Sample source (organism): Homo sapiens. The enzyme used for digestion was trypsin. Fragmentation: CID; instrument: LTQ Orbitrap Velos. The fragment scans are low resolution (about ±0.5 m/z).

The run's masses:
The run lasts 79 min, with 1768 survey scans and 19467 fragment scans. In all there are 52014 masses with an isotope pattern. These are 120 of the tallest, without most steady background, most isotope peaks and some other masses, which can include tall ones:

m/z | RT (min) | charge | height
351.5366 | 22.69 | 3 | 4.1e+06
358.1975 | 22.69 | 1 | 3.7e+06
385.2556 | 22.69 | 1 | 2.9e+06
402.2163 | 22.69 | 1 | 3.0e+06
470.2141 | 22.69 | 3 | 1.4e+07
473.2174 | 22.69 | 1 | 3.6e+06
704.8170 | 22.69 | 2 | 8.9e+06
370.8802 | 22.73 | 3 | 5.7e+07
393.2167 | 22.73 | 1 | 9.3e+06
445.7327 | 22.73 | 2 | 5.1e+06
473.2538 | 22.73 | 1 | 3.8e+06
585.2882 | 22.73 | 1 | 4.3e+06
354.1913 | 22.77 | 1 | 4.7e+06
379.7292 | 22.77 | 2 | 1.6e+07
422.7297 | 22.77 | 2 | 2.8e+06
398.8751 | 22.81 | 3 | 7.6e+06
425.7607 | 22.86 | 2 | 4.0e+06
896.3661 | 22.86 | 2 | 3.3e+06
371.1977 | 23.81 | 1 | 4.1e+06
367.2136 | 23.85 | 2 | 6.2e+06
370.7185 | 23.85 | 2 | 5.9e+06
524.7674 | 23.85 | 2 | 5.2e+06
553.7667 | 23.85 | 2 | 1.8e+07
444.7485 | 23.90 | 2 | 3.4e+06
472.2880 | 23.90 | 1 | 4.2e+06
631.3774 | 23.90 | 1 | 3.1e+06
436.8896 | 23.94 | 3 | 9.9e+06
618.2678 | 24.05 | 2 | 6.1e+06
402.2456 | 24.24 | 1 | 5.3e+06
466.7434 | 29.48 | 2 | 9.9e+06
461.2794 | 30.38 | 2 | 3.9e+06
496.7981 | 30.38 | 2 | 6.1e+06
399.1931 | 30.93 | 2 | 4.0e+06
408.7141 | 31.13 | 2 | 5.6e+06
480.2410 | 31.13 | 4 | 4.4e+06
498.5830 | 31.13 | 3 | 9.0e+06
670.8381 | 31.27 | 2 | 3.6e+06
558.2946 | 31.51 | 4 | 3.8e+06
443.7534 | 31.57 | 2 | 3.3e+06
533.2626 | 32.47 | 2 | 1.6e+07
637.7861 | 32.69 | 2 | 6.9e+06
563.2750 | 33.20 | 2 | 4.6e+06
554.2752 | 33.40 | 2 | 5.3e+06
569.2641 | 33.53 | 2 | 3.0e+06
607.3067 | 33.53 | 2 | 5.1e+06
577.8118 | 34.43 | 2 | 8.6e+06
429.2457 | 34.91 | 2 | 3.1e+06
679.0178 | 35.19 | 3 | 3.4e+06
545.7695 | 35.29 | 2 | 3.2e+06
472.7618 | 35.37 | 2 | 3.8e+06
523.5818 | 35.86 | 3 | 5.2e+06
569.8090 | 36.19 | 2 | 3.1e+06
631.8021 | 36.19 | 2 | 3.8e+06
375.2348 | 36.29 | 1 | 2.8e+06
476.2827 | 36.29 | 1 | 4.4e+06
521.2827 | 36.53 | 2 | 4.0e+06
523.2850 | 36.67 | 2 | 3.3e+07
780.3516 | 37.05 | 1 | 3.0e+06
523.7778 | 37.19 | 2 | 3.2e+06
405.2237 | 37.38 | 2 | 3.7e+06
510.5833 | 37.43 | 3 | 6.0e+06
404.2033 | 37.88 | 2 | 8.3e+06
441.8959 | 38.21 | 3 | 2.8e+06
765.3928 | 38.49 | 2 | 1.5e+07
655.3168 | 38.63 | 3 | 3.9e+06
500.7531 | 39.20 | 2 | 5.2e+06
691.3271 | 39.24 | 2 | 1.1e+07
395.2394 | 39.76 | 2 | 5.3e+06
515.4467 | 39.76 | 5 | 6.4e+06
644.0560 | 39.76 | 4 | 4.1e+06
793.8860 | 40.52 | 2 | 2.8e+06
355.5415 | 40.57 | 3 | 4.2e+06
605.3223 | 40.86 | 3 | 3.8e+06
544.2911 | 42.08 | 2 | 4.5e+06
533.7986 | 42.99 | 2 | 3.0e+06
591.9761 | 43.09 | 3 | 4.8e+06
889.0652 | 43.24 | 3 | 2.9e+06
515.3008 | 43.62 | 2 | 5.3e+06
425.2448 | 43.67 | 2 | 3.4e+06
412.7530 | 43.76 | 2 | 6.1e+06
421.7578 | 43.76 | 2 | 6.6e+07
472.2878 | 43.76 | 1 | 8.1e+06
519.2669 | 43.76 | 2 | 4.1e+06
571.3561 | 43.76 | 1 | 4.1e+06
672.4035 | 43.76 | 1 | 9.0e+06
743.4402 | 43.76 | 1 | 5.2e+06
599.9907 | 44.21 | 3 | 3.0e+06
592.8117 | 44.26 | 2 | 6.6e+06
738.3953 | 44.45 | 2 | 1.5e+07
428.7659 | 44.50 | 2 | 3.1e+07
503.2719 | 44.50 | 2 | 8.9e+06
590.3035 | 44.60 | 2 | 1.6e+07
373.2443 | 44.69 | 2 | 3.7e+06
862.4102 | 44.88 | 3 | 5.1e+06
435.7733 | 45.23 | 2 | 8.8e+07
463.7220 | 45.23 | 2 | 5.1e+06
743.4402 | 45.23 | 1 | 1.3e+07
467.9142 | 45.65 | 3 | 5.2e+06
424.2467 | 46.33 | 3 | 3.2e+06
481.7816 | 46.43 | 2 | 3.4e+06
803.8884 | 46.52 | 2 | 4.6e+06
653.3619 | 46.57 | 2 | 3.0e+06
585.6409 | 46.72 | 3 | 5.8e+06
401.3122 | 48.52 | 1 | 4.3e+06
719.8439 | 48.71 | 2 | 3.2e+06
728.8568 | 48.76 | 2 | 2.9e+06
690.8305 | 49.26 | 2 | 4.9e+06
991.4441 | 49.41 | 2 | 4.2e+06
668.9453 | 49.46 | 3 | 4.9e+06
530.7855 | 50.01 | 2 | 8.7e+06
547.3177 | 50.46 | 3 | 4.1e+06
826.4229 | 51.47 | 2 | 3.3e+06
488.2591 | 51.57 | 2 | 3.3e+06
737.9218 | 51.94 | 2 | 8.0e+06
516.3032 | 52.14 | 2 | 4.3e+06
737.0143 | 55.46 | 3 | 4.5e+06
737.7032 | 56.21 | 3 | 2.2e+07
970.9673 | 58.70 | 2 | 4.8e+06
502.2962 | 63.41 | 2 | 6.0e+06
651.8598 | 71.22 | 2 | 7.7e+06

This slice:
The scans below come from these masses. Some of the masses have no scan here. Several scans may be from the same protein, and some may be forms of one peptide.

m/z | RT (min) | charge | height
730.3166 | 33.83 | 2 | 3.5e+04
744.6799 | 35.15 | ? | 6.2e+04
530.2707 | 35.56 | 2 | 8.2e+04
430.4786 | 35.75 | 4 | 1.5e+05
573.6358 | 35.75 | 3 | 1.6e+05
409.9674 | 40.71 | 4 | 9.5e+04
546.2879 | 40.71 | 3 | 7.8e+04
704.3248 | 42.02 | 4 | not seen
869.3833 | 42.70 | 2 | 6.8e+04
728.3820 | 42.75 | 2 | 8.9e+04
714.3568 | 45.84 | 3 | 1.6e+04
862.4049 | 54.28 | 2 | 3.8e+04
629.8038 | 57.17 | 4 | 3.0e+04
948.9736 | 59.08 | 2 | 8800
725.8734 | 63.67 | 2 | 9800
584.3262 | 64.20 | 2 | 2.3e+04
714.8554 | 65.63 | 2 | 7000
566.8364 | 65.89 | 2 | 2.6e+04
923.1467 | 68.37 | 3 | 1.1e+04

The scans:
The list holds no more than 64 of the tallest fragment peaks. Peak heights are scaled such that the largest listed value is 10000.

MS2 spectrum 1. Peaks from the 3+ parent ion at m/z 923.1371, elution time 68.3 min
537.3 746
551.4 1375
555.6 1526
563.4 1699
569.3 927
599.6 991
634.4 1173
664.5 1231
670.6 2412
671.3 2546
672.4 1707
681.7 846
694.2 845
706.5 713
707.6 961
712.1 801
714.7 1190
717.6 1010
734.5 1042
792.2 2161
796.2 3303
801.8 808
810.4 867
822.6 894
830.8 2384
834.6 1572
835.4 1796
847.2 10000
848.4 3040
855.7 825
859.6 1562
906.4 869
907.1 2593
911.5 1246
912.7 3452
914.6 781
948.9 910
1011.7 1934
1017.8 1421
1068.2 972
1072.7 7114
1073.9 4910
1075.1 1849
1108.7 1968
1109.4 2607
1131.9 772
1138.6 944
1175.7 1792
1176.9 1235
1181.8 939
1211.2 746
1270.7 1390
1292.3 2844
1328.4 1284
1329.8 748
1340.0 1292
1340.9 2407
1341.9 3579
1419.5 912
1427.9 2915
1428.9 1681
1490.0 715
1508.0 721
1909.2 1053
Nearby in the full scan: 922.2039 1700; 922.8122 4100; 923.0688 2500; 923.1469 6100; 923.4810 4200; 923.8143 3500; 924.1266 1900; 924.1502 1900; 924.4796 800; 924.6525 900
Annotated peaks: 537.3 = y10++, 671.3 = y13++ or b13++, 714.7 = y14++ or b14++, 717.6 = b7+, 834.6 = y7+, 914.6 = a9+, 1131.9 = b23++, 1211.2 = y23-H2O++, 1292.3 = y25++, 1427.9 = y14+ or b14+, 1508.0 = b15-NH3+
Top candidate: SPGSIFQPQLADVSPGLPAAQ(+0.98)AQPSFR, 25%; alternatively SPGSIFQPQ(+0.98)LADVSPGLPAAQAQPSFR, 15%; alternatively SPGSIFQPQLADVSPGLPAAQAQ(+0.98)PSFR, 10%; alternatively something unlisted, 50%
The site of the modification is ambiguous.

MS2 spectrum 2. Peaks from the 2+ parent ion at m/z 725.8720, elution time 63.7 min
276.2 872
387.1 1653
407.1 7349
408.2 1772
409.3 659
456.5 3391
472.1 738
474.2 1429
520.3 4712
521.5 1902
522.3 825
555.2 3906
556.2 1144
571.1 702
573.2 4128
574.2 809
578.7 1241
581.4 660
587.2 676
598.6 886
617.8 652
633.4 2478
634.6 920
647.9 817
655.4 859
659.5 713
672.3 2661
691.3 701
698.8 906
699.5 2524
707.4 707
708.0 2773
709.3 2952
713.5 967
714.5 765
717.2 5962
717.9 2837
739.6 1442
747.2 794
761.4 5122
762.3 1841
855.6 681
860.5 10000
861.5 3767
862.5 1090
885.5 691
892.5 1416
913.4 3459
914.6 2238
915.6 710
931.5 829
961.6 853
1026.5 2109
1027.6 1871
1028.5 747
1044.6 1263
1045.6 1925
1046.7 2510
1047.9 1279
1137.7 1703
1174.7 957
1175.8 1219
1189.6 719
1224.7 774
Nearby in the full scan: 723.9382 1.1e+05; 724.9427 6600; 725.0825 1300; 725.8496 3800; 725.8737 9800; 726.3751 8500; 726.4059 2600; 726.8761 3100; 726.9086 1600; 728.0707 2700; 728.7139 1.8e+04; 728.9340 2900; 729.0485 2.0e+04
Annotated peaks: 276.2 = y2+, 387.1 = b3-H2O+, 407.1 = y3+, 408.2 = y3+ isotope, 474.2 = b4-H2O+, 520.3 = y4+, 521.5 = y4+ isotope, 573.2 = b5-H2O+, 633.4 = y5+, 634.6 = y5+ isotope, 672.3 = b6-H2O+, 717.2 = precursor-H2O++, 761.4 = y6+, 762.3 = y6+ isotope, 860.5 = y7+, 861.5 = y7+ isotope, 913.4 = b8-H2O+, 914.6 = b8-H2O+ isotope, 931.5 = b8+, 1026.5 = b9-H2O+, 1044.6 = b9+, 1046.7 = y9+, 1174.7 = y10+
Top candidate: EM(+15.99)QSVVQLIMTR, 99%

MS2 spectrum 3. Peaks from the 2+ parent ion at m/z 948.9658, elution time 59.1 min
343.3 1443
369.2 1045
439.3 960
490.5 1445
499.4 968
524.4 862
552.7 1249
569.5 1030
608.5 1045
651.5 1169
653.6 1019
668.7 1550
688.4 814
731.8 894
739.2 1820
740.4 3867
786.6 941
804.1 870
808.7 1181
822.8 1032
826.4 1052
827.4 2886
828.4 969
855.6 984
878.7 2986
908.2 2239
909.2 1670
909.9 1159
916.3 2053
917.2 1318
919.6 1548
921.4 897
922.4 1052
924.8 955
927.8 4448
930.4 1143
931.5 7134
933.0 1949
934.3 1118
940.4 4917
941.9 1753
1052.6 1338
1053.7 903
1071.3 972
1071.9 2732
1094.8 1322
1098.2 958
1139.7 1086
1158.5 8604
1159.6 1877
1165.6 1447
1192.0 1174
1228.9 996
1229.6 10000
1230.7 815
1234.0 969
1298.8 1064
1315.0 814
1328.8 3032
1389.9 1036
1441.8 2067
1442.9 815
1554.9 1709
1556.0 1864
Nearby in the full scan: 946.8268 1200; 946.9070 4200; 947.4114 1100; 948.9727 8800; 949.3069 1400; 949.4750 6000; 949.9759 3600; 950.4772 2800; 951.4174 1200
Annotated peaks: 343.3 = y3+ or b3+, 439.3 = b4-NH3+, 490.5 = y4+, 552.7 = b5-NH3+, 569.5 = b5+, 651.5 = b6-NH3+, 653.6 = y5+, 668.7 = b6+, 740.4 = y6+, 808.7 = b8-H2O+, 827.4 = y7+, 828.4 = y7+ isotope, 940.4 = precursor-H2O++, 1052.6 = b10-H2O+, 1139.7 = b11-H2O+, 1158.5 = y10+, 1159.6 = y10+ isotope, 1229.6 = y11+, 1230.7 = y11+ isotope, 1328.8 = y12+, 1389.9 = b13-H2O+, 1441.8 = y13+, 1442.9 = y13+ isotope, 1554.9 = y14+ or b14+
Top candidate: QLTLLVASEDSSYM(+15.99)PAR, 99%

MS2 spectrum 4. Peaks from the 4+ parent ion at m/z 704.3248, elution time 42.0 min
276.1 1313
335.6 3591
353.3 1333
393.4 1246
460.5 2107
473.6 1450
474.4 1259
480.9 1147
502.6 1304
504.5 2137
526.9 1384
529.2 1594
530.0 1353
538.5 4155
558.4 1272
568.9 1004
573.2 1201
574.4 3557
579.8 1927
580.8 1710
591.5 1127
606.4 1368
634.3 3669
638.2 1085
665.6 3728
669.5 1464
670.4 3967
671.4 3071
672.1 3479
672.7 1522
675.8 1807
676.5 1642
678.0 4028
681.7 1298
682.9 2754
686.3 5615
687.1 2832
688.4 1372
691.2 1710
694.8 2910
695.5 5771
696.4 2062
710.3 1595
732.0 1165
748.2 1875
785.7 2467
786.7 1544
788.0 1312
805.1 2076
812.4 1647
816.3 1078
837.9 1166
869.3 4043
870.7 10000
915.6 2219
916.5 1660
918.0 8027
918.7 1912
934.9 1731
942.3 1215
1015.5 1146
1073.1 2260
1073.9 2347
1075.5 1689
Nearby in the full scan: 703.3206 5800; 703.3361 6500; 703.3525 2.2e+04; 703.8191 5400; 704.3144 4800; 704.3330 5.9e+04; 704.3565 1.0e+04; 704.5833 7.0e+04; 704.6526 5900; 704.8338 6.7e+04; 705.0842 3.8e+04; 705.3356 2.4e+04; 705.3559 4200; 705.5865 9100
Annotated peaks: 460.5 = y4+, 538.5 = b10++, 670.4 = y6+, 785.7 = y7+, 786.7 = y7+ isotope, 870.7 = y16++, 915.6 = b17++, 1015.5 = b19++, 1073.1 = b20++, 1075.5 = b10+
Top candidate: SEHTAPPPEEPTDKSPEAEDPLGVER, 90%

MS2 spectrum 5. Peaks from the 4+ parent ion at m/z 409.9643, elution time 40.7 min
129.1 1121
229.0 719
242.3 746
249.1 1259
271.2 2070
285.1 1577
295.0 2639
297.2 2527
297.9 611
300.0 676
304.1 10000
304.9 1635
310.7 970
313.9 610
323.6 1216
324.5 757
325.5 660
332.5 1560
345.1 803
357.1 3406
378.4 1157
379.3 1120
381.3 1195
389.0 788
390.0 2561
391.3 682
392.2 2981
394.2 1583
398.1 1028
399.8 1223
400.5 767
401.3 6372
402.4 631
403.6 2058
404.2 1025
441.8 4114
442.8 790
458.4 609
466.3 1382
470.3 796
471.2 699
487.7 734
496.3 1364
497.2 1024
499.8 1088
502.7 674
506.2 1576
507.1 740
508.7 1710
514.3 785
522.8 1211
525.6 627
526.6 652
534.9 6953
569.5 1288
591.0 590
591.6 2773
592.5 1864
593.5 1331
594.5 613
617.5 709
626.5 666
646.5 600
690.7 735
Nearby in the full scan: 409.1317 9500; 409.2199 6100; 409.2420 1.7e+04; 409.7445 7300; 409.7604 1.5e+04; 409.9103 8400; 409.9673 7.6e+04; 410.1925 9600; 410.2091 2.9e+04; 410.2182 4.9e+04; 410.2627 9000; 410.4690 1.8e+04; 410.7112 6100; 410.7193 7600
Annotated peaks: 242.3 = b2+, 357.1 = y10+++, 378.4 = b7++, 441.8 = y8++, 466.3 = y13+++, 470.3 = b4+, 496.3 = y4+, 506.2 = y9++, 522.8 = b10++, 534.9 = y10++, 569.5 = b5+, 626.5 = b6+
Top candidate: LKLDVGEAM(+15.99)APPSHR, 99%

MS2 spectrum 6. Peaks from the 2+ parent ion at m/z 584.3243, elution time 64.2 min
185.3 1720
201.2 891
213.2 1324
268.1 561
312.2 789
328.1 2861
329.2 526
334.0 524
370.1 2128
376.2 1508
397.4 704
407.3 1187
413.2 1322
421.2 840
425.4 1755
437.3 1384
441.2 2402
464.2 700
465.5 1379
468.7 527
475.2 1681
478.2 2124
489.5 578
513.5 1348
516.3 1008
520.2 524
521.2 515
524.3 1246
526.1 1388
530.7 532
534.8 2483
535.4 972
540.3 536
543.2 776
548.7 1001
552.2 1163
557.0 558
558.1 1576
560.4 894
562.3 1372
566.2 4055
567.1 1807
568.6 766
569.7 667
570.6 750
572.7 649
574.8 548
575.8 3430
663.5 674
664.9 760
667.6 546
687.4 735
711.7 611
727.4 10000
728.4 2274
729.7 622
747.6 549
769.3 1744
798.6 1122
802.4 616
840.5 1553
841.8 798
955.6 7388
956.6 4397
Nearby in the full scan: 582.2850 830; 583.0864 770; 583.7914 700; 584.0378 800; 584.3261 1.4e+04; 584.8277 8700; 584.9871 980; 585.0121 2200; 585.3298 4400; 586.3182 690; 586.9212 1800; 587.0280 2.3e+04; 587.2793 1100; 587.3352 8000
Annotated peaks: 185.3 = a2+, 213.2 = b2+, 328.1 = b3+, 370.1 = y3+, 413.2 = a4+, 441.2 = b4+, 478.2 = y8++, 534.8 = y9++, 560.4 = a5+, 562.3 = y5-H2O+, 575.8 = precursor-H2O++, 727.4 = y6+, 728.4 = y6+ isotope, 798.6 = b7+, 840.5 = y7+, 955.6 = y8+, 956.6 = y8+ isotope
Top candidate: VLDIM(+15.99)PLTLH, 85%; alternatively VLDIMP(+15.99)LTLH, 10%
The site of the modification is ambiguous.

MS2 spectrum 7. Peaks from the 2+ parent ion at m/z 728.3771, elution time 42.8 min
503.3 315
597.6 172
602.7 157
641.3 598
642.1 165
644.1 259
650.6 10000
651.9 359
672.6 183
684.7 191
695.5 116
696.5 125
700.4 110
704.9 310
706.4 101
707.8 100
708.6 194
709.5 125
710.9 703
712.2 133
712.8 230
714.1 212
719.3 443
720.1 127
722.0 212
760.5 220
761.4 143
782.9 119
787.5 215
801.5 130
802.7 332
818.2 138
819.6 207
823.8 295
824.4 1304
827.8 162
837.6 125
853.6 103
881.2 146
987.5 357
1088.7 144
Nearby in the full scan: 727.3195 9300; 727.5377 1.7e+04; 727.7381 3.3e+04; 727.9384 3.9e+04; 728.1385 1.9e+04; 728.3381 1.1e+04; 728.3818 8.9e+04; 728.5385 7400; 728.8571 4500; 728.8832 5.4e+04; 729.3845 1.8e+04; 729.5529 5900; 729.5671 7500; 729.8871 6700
Annotated peaks: 503.3 = y5+, 650.6 = y15++, 760.5 = y8+, 987.5 = y11+
Top candidate: GVPGGTGGLSAVSSGPR, 98%

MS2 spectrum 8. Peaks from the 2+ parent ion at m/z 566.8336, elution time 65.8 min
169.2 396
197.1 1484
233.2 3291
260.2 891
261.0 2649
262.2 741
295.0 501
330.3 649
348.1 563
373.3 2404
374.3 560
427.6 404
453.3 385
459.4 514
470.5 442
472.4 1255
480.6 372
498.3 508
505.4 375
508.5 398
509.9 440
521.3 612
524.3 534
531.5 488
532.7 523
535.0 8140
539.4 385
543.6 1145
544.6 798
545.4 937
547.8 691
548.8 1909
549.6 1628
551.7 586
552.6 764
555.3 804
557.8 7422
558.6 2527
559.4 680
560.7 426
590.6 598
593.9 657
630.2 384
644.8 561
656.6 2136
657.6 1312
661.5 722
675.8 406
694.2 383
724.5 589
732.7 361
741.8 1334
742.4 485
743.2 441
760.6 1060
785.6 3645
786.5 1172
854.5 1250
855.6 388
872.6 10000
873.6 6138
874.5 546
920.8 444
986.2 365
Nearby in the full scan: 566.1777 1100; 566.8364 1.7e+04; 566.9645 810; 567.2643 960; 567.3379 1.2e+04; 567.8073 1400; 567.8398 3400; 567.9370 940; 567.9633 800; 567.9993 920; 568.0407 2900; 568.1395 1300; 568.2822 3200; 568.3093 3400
Annotated peaks: 233.2 = a2+, 260.2 = y2+, 330.3 = b3-H2O+, 348.1 = b3+, 373.3 = y3+, 374.3 = y3+ isotope, 472.4 = y4+, 543.6 = y5+, 557.8 = precursor-H2O++, 656.6 = y6+, 742.4 = b7-H2O+, 785.6 = y7+, 786.5 = y7+ isotope, 854.5 = y8-H2O+, 872.6 = y8+
Top candidate: M(+15.99)LSELAVILK, 99%

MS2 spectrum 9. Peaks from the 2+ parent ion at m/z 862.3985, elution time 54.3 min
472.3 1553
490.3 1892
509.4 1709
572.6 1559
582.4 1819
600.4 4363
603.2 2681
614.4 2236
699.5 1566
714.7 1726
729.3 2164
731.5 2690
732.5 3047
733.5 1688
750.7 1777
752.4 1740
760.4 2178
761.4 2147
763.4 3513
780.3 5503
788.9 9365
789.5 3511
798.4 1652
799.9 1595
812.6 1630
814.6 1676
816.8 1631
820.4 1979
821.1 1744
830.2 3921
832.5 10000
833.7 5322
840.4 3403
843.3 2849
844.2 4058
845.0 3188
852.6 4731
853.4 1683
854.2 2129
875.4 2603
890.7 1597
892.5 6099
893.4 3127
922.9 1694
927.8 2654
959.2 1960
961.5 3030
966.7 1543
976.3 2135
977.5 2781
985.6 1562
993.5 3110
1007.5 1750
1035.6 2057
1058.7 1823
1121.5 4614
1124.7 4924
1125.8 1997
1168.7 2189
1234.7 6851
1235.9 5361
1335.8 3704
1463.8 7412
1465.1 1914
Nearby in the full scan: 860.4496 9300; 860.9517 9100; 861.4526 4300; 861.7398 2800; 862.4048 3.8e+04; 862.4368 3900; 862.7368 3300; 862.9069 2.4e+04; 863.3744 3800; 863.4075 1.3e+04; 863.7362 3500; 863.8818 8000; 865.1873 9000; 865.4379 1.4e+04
Annotated peaks: none made
Top candidate: unknown

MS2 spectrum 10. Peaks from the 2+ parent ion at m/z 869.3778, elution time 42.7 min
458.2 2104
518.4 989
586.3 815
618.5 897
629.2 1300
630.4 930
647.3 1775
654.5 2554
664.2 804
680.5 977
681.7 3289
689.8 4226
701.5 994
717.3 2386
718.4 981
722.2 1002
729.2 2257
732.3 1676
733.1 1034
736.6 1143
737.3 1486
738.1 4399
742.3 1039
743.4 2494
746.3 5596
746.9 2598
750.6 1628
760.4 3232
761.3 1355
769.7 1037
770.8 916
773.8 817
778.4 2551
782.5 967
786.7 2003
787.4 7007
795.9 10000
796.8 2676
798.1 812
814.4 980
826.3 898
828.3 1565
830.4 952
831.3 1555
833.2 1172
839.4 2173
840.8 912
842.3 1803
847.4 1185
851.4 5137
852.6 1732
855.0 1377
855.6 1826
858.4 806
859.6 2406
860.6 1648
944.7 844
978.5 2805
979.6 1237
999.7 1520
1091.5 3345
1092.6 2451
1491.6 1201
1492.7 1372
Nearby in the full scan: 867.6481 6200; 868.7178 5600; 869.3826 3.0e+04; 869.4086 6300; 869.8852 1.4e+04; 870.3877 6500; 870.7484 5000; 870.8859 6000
Annotated peaks: 518.4 = b5+, 586.3 = y5-NH3+, 629.2 = b6-H2O+, 647.3 = b6+, 732.3 = y6-H2O+ or a7+, 742.3 = b7-H2O+, 743.4 = b7-NH3+, 760.4 = b7+, 761.3 = b7+ isotope, 847.4 = y7-NH3+, 978.5 = y8+, 979.6 = y8+ isotope, 1091.5 = y9+, 1092.6 = y9+ isotope, 1491.6 = b13+, 1492.7 = b13+ isotope
Top candidate: TSQNSELNNM(+15.99)QDLVE, 90%

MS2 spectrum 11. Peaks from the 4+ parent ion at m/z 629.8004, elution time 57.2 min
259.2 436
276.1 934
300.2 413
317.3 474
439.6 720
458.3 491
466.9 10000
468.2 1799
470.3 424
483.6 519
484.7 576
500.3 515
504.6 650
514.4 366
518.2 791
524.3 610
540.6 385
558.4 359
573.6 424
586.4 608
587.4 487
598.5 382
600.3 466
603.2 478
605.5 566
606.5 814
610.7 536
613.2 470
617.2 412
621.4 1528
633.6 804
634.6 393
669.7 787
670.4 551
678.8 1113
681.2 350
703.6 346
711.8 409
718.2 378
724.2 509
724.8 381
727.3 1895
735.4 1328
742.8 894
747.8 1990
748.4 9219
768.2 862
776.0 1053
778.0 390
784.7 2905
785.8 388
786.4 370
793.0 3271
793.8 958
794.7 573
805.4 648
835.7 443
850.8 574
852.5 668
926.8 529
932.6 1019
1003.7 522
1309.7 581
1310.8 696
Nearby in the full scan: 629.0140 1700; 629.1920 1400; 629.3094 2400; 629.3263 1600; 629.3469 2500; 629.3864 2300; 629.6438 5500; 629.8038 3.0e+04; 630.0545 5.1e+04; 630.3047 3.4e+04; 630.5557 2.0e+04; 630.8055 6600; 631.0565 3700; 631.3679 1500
Annotated peaks: 259.2 = b2-NH3+, 276.1 = b2+, 317.3 = y5++, 466.9 = y8++, 524.3 = y9++, 633.6 = y5+, 634.6 = y5+ isotope, 678.8 = b11++, 735.4 = b12++, 747.8 = y19+++, 748.4 = y6+, 768.2 = y13++, 793.0 = b13++, 932.6 = y8+
Top candidate: FQAM(+15.99)YTSHLFNLDPSDPNFKK, 99%

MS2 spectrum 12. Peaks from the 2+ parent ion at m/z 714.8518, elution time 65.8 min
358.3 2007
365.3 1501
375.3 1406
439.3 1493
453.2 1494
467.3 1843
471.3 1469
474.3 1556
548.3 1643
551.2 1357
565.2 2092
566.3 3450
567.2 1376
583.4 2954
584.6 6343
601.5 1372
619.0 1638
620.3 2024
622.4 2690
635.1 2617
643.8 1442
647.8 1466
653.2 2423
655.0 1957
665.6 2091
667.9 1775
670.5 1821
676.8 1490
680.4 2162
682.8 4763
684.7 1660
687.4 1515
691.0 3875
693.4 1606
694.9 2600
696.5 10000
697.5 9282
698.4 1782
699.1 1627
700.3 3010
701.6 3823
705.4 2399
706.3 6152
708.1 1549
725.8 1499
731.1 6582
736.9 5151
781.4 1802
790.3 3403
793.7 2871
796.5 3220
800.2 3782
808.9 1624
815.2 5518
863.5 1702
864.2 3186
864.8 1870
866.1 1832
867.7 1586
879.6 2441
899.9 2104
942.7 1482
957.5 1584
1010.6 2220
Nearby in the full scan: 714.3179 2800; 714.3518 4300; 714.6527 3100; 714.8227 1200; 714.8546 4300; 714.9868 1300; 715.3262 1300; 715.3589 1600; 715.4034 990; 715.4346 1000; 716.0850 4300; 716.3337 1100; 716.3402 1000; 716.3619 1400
Annotated peaks: none made
Top candidate: no reliable match

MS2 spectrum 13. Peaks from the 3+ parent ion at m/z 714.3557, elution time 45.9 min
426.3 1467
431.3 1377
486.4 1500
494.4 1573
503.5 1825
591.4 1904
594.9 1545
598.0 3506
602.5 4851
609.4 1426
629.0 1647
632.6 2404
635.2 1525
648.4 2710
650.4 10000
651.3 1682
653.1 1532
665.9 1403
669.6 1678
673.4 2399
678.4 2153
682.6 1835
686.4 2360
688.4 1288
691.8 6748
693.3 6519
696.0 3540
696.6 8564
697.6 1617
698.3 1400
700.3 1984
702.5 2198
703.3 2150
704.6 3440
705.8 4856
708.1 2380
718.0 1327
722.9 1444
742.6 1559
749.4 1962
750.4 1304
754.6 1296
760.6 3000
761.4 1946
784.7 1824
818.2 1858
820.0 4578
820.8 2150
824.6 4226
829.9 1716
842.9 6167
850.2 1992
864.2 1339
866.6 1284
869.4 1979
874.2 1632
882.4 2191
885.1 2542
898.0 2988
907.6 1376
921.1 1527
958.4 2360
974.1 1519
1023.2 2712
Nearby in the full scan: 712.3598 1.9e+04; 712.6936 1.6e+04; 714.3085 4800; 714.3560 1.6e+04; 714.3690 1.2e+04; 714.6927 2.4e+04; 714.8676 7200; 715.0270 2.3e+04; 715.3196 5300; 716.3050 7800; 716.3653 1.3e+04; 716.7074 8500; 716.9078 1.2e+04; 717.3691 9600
Against scan 7, this peptide measures about 685.31 Da heavier. The peaks in common include scan 7's y5+, y8+ and y15++.
Annotated peaks: 503.5 = y5+, 602.5 = y6+, 635.2 = b17++, 650.4 = y15++, 673.4 = y7+, 686.4 = b9+, 691.8 = b18++, 700.3 = y16++, 760.6 = y8+, 820.0 = b21++, 824.6 = b11-H2O+, 842.9 = y20++
Top candidate: SGPSAGSAAGVPGGTGGLSAVSSGPR, 90%

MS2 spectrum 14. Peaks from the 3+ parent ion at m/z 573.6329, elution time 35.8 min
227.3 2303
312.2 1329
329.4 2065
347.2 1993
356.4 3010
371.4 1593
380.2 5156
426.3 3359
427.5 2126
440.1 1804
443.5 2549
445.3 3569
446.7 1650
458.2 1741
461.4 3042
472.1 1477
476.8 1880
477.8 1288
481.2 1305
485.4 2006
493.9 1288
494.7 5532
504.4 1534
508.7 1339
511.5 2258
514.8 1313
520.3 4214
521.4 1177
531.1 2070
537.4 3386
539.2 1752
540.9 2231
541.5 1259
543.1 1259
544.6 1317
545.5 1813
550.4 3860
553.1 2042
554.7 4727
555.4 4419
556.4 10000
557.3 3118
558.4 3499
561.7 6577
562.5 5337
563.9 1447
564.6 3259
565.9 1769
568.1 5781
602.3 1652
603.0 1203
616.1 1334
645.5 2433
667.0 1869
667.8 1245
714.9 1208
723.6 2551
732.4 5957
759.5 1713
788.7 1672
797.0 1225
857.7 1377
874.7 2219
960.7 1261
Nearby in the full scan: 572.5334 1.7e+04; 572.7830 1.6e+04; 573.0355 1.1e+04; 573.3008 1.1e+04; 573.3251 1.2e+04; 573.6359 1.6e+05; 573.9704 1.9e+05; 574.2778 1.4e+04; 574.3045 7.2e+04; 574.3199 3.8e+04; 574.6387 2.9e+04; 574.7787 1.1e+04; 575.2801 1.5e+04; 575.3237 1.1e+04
Annotated peaks: 380.2 = y7++, 445.3 = y4+, 494.7 = y9++, 554.7 = y15+++, 558.4 = y5+, 602.3 = y11++, 645.5 = y6+, 723.6 = y13++, 732.4 = b7+, 759.5 = y7+, 874.7 = y8+
Top candidate: GSENKTDLDNSIGIKK, 99%

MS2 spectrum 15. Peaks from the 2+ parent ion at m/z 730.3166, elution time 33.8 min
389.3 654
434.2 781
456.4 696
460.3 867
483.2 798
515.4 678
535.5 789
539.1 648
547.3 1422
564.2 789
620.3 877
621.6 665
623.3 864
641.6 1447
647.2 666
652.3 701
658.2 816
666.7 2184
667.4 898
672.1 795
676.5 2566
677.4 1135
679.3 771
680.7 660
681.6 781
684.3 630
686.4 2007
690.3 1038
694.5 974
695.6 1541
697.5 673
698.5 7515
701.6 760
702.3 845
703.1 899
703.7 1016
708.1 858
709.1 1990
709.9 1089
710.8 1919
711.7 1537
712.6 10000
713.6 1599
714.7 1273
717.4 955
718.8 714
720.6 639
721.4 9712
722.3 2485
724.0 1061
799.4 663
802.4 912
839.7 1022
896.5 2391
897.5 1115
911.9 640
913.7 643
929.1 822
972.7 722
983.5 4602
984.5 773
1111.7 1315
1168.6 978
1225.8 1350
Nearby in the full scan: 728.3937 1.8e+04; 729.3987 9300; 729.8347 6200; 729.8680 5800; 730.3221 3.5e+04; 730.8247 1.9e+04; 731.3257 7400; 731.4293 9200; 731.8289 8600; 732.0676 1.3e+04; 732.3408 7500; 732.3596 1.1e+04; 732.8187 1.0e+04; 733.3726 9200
Annotated peaks: 434.2 = y4+, 460.3 = b5-NH3+, 547.3 = b6-NH3+ or y5+, 564.2 = b6+, 676.5 = y6+, 677.4 = y6+ isotope, 721.4 = precursor-H2O++, 839.7 = y7+, 896.5 = y8+ or b9-NH3+, 913.7 = b9+, 983.5 = y9+, 984.5 = y9+ isotope, 1111.7 = y10+, 1168.6 = y11+, 1225.8 = y12+
Top candidate: M(+15.99)SGGQSGYELSEAK, 99%

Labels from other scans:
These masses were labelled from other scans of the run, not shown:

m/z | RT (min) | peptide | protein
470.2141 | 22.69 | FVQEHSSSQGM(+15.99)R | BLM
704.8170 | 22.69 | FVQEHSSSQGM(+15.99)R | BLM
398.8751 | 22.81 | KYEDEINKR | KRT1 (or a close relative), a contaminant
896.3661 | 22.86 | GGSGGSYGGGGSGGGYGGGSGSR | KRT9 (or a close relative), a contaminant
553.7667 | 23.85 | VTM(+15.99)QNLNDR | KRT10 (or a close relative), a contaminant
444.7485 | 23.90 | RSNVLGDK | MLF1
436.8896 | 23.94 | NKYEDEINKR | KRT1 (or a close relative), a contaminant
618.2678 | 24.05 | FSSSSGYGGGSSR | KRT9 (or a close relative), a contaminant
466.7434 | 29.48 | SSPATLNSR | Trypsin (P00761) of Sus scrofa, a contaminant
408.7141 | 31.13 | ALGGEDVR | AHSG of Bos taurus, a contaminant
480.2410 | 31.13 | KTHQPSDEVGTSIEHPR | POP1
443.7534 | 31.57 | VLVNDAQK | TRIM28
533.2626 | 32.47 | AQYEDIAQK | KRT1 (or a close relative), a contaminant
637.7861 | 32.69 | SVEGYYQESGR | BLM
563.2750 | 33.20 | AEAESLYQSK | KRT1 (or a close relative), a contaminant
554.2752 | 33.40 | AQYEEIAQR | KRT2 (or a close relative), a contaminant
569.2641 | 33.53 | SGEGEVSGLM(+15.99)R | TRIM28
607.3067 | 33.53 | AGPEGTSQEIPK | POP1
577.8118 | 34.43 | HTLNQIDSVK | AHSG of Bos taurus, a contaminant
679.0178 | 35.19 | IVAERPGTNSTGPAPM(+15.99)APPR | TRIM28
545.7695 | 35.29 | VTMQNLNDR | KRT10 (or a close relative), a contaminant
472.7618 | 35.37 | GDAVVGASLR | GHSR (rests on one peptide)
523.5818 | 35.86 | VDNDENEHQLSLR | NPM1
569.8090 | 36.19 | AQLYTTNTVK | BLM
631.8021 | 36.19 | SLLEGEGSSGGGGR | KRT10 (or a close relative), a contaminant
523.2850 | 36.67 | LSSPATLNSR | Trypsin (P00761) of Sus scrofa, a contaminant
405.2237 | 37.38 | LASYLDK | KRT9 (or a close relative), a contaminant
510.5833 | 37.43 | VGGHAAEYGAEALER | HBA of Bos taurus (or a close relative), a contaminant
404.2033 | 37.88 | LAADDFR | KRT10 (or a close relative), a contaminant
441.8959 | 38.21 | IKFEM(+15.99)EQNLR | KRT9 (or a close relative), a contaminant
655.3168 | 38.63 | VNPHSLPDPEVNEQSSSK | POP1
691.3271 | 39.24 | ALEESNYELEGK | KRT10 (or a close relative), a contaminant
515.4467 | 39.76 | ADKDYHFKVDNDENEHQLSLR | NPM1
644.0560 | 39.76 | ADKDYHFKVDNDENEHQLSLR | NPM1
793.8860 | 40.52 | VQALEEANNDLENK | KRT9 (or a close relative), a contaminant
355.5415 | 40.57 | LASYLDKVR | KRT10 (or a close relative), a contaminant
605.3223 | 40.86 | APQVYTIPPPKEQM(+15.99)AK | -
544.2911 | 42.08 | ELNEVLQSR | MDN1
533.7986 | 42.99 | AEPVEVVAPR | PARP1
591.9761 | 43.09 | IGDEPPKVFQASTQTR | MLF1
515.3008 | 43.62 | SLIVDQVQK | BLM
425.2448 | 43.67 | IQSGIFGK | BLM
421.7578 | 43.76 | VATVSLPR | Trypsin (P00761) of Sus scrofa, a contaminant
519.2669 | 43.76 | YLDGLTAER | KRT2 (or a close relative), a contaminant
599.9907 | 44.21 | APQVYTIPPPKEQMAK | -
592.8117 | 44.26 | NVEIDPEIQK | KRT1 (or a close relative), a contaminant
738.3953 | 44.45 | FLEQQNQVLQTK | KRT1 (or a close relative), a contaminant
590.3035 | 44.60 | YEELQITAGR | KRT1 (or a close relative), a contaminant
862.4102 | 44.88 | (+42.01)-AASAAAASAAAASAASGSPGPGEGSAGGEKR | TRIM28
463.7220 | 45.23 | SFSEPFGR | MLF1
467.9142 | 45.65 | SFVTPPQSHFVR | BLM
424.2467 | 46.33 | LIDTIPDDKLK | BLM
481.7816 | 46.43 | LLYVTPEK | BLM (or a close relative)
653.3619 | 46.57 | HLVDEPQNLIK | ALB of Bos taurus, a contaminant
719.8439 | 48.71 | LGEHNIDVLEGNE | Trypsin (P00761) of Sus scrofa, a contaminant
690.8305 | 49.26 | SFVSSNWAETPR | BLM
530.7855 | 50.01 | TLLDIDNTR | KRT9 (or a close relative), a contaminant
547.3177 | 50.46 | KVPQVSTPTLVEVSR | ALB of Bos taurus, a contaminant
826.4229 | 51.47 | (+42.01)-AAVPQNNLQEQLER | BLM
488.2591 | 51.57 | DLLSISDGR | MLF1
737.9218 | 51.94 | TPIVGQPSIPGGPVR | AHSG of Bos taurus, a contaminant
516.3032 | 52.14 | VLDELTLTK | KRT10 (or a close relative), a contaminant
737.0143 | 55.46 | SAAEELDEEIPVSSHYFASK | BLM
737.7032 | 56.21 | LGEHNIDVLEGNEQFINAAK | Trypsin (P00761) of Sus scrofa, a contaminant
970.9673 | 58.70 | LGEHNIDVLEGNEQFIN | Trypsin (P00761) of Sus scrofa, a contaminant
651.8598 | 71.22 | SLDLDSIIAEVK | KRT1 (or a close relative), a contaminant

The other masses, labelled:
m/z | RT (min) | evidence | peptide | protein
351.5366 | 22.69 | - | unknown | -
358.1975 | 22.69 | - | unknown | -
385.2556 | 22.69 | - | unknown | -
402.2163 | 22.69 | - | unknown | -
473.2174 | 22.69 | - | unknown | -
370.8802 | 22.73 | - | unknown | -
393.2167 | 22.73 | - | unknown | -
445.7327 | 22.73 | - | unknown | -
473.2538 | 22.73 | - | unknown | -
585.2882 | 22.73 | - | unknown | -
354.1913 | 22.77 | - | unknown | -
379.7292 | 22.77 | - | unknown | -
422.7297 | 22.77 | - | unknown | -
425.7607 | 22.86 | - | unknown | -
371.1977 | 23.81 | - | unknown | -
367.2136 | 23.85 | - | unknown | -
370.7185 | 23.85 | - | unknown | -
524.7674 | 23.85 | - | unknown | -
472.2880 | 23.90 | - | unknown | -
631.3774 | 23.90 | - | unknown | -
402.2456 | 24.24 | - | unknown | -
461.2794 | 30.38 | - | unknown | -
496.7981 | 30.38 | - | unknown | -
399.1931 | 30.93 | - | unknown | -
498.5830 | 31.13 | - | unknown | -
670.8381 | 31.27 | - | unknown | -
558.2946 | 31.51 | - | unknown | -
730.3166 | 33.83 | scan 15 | M(+15.99)SGGQSGYELSEAK | WWC2
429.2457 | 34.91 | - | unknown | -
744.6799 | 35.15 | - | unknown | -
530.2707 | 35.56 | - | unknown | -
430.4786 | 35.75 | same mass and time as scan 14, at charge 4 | GSENKTDLDNSIGIKK | ESF1
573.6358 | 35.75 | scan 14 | GSENKTDLDNSIGIKK | ESF1
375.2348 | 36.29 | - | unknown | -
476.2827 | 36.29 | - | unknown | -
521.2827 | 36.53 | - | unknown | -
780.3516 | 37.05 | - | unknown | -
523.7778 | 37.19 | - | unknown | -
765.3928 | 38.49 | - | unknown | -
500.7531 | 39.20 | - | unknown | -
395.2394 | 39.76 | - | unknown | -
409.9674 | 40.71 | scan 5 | LKLDVGEAM(+15.99)APPSHR | PELP1
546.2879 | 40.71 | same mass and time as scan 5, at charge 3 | LKLDVGEAM(+15.99)APPSHR | PELP1
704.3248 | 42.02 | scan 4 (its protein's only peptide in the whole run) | SEHTAPPPEEPTDKSPEAEDPLGVER | ZNF512B (rests on one peptide)
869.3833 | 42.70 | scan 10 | TSQNSELNNM(+15.99)QDLVE | KRT2 (or a close relative), a contaminant
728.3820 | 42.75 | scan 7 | GVPGGTGGLSAVSSGPR | PELP1
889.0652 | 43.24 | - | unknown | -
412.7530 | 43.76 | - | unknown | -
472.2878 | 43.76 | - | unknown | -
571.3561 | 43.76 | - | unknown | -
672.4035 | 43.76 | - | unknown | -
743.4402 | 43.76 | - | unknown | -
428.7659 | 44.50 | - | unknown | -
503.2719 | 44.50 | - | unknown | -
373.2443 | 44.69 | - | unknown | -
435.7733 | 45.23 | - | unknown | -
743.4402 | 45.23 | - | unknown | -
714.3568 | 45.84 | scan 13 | SGPSAGSAAGVPGGTGGLSAVSSGPR | PELP1
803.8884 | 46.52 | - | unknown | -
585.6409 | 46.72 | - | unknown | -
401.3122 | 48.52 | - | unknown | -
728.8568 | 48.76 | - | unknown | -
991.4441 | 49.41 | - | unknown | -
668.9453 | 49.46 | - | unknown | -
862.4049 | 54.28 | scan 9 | unknown | -
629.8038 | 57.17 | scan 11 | FQAM(+15.99)YTSHLFNLDPSDPNFKK | ESF1
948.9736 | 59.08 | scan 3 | QLTLLVASEDSSYM(+15.99)PAR | CUL7 (or a close relative)
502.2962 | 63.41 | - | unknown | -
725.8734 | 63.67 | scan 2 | EM(+15.99)QSVVQLIMTR | ESF1
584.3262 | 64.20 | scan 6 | VLDIM(+15.99)PLTLH (site uncertain) | DDX24
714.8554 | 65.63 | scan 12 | unknown | -
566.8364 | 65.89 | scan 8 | M(+15.99)LSELAVILK | BARD1
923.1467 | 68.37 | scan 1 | SPGSIFQPQLADVSPGLPAAQ(+0.98)AQPSFR (only a guess) | CUL7, if the peptide is right

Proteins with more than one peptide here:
- Scans 2, 11 and 14: 3 peptides of ESF1 homolog (ESF1, Q9H501). These scans cover residues 124-139, 209-220 and 762-782 of its 851 residues.
- Scans 5, 7 and 13: 3 peptides of Proline-, glutamic acid- and leucine-rich protein 1 (PELP1, Q8IZL8). These scans cover residues 7-32 and 497-511 of its 1130 residues.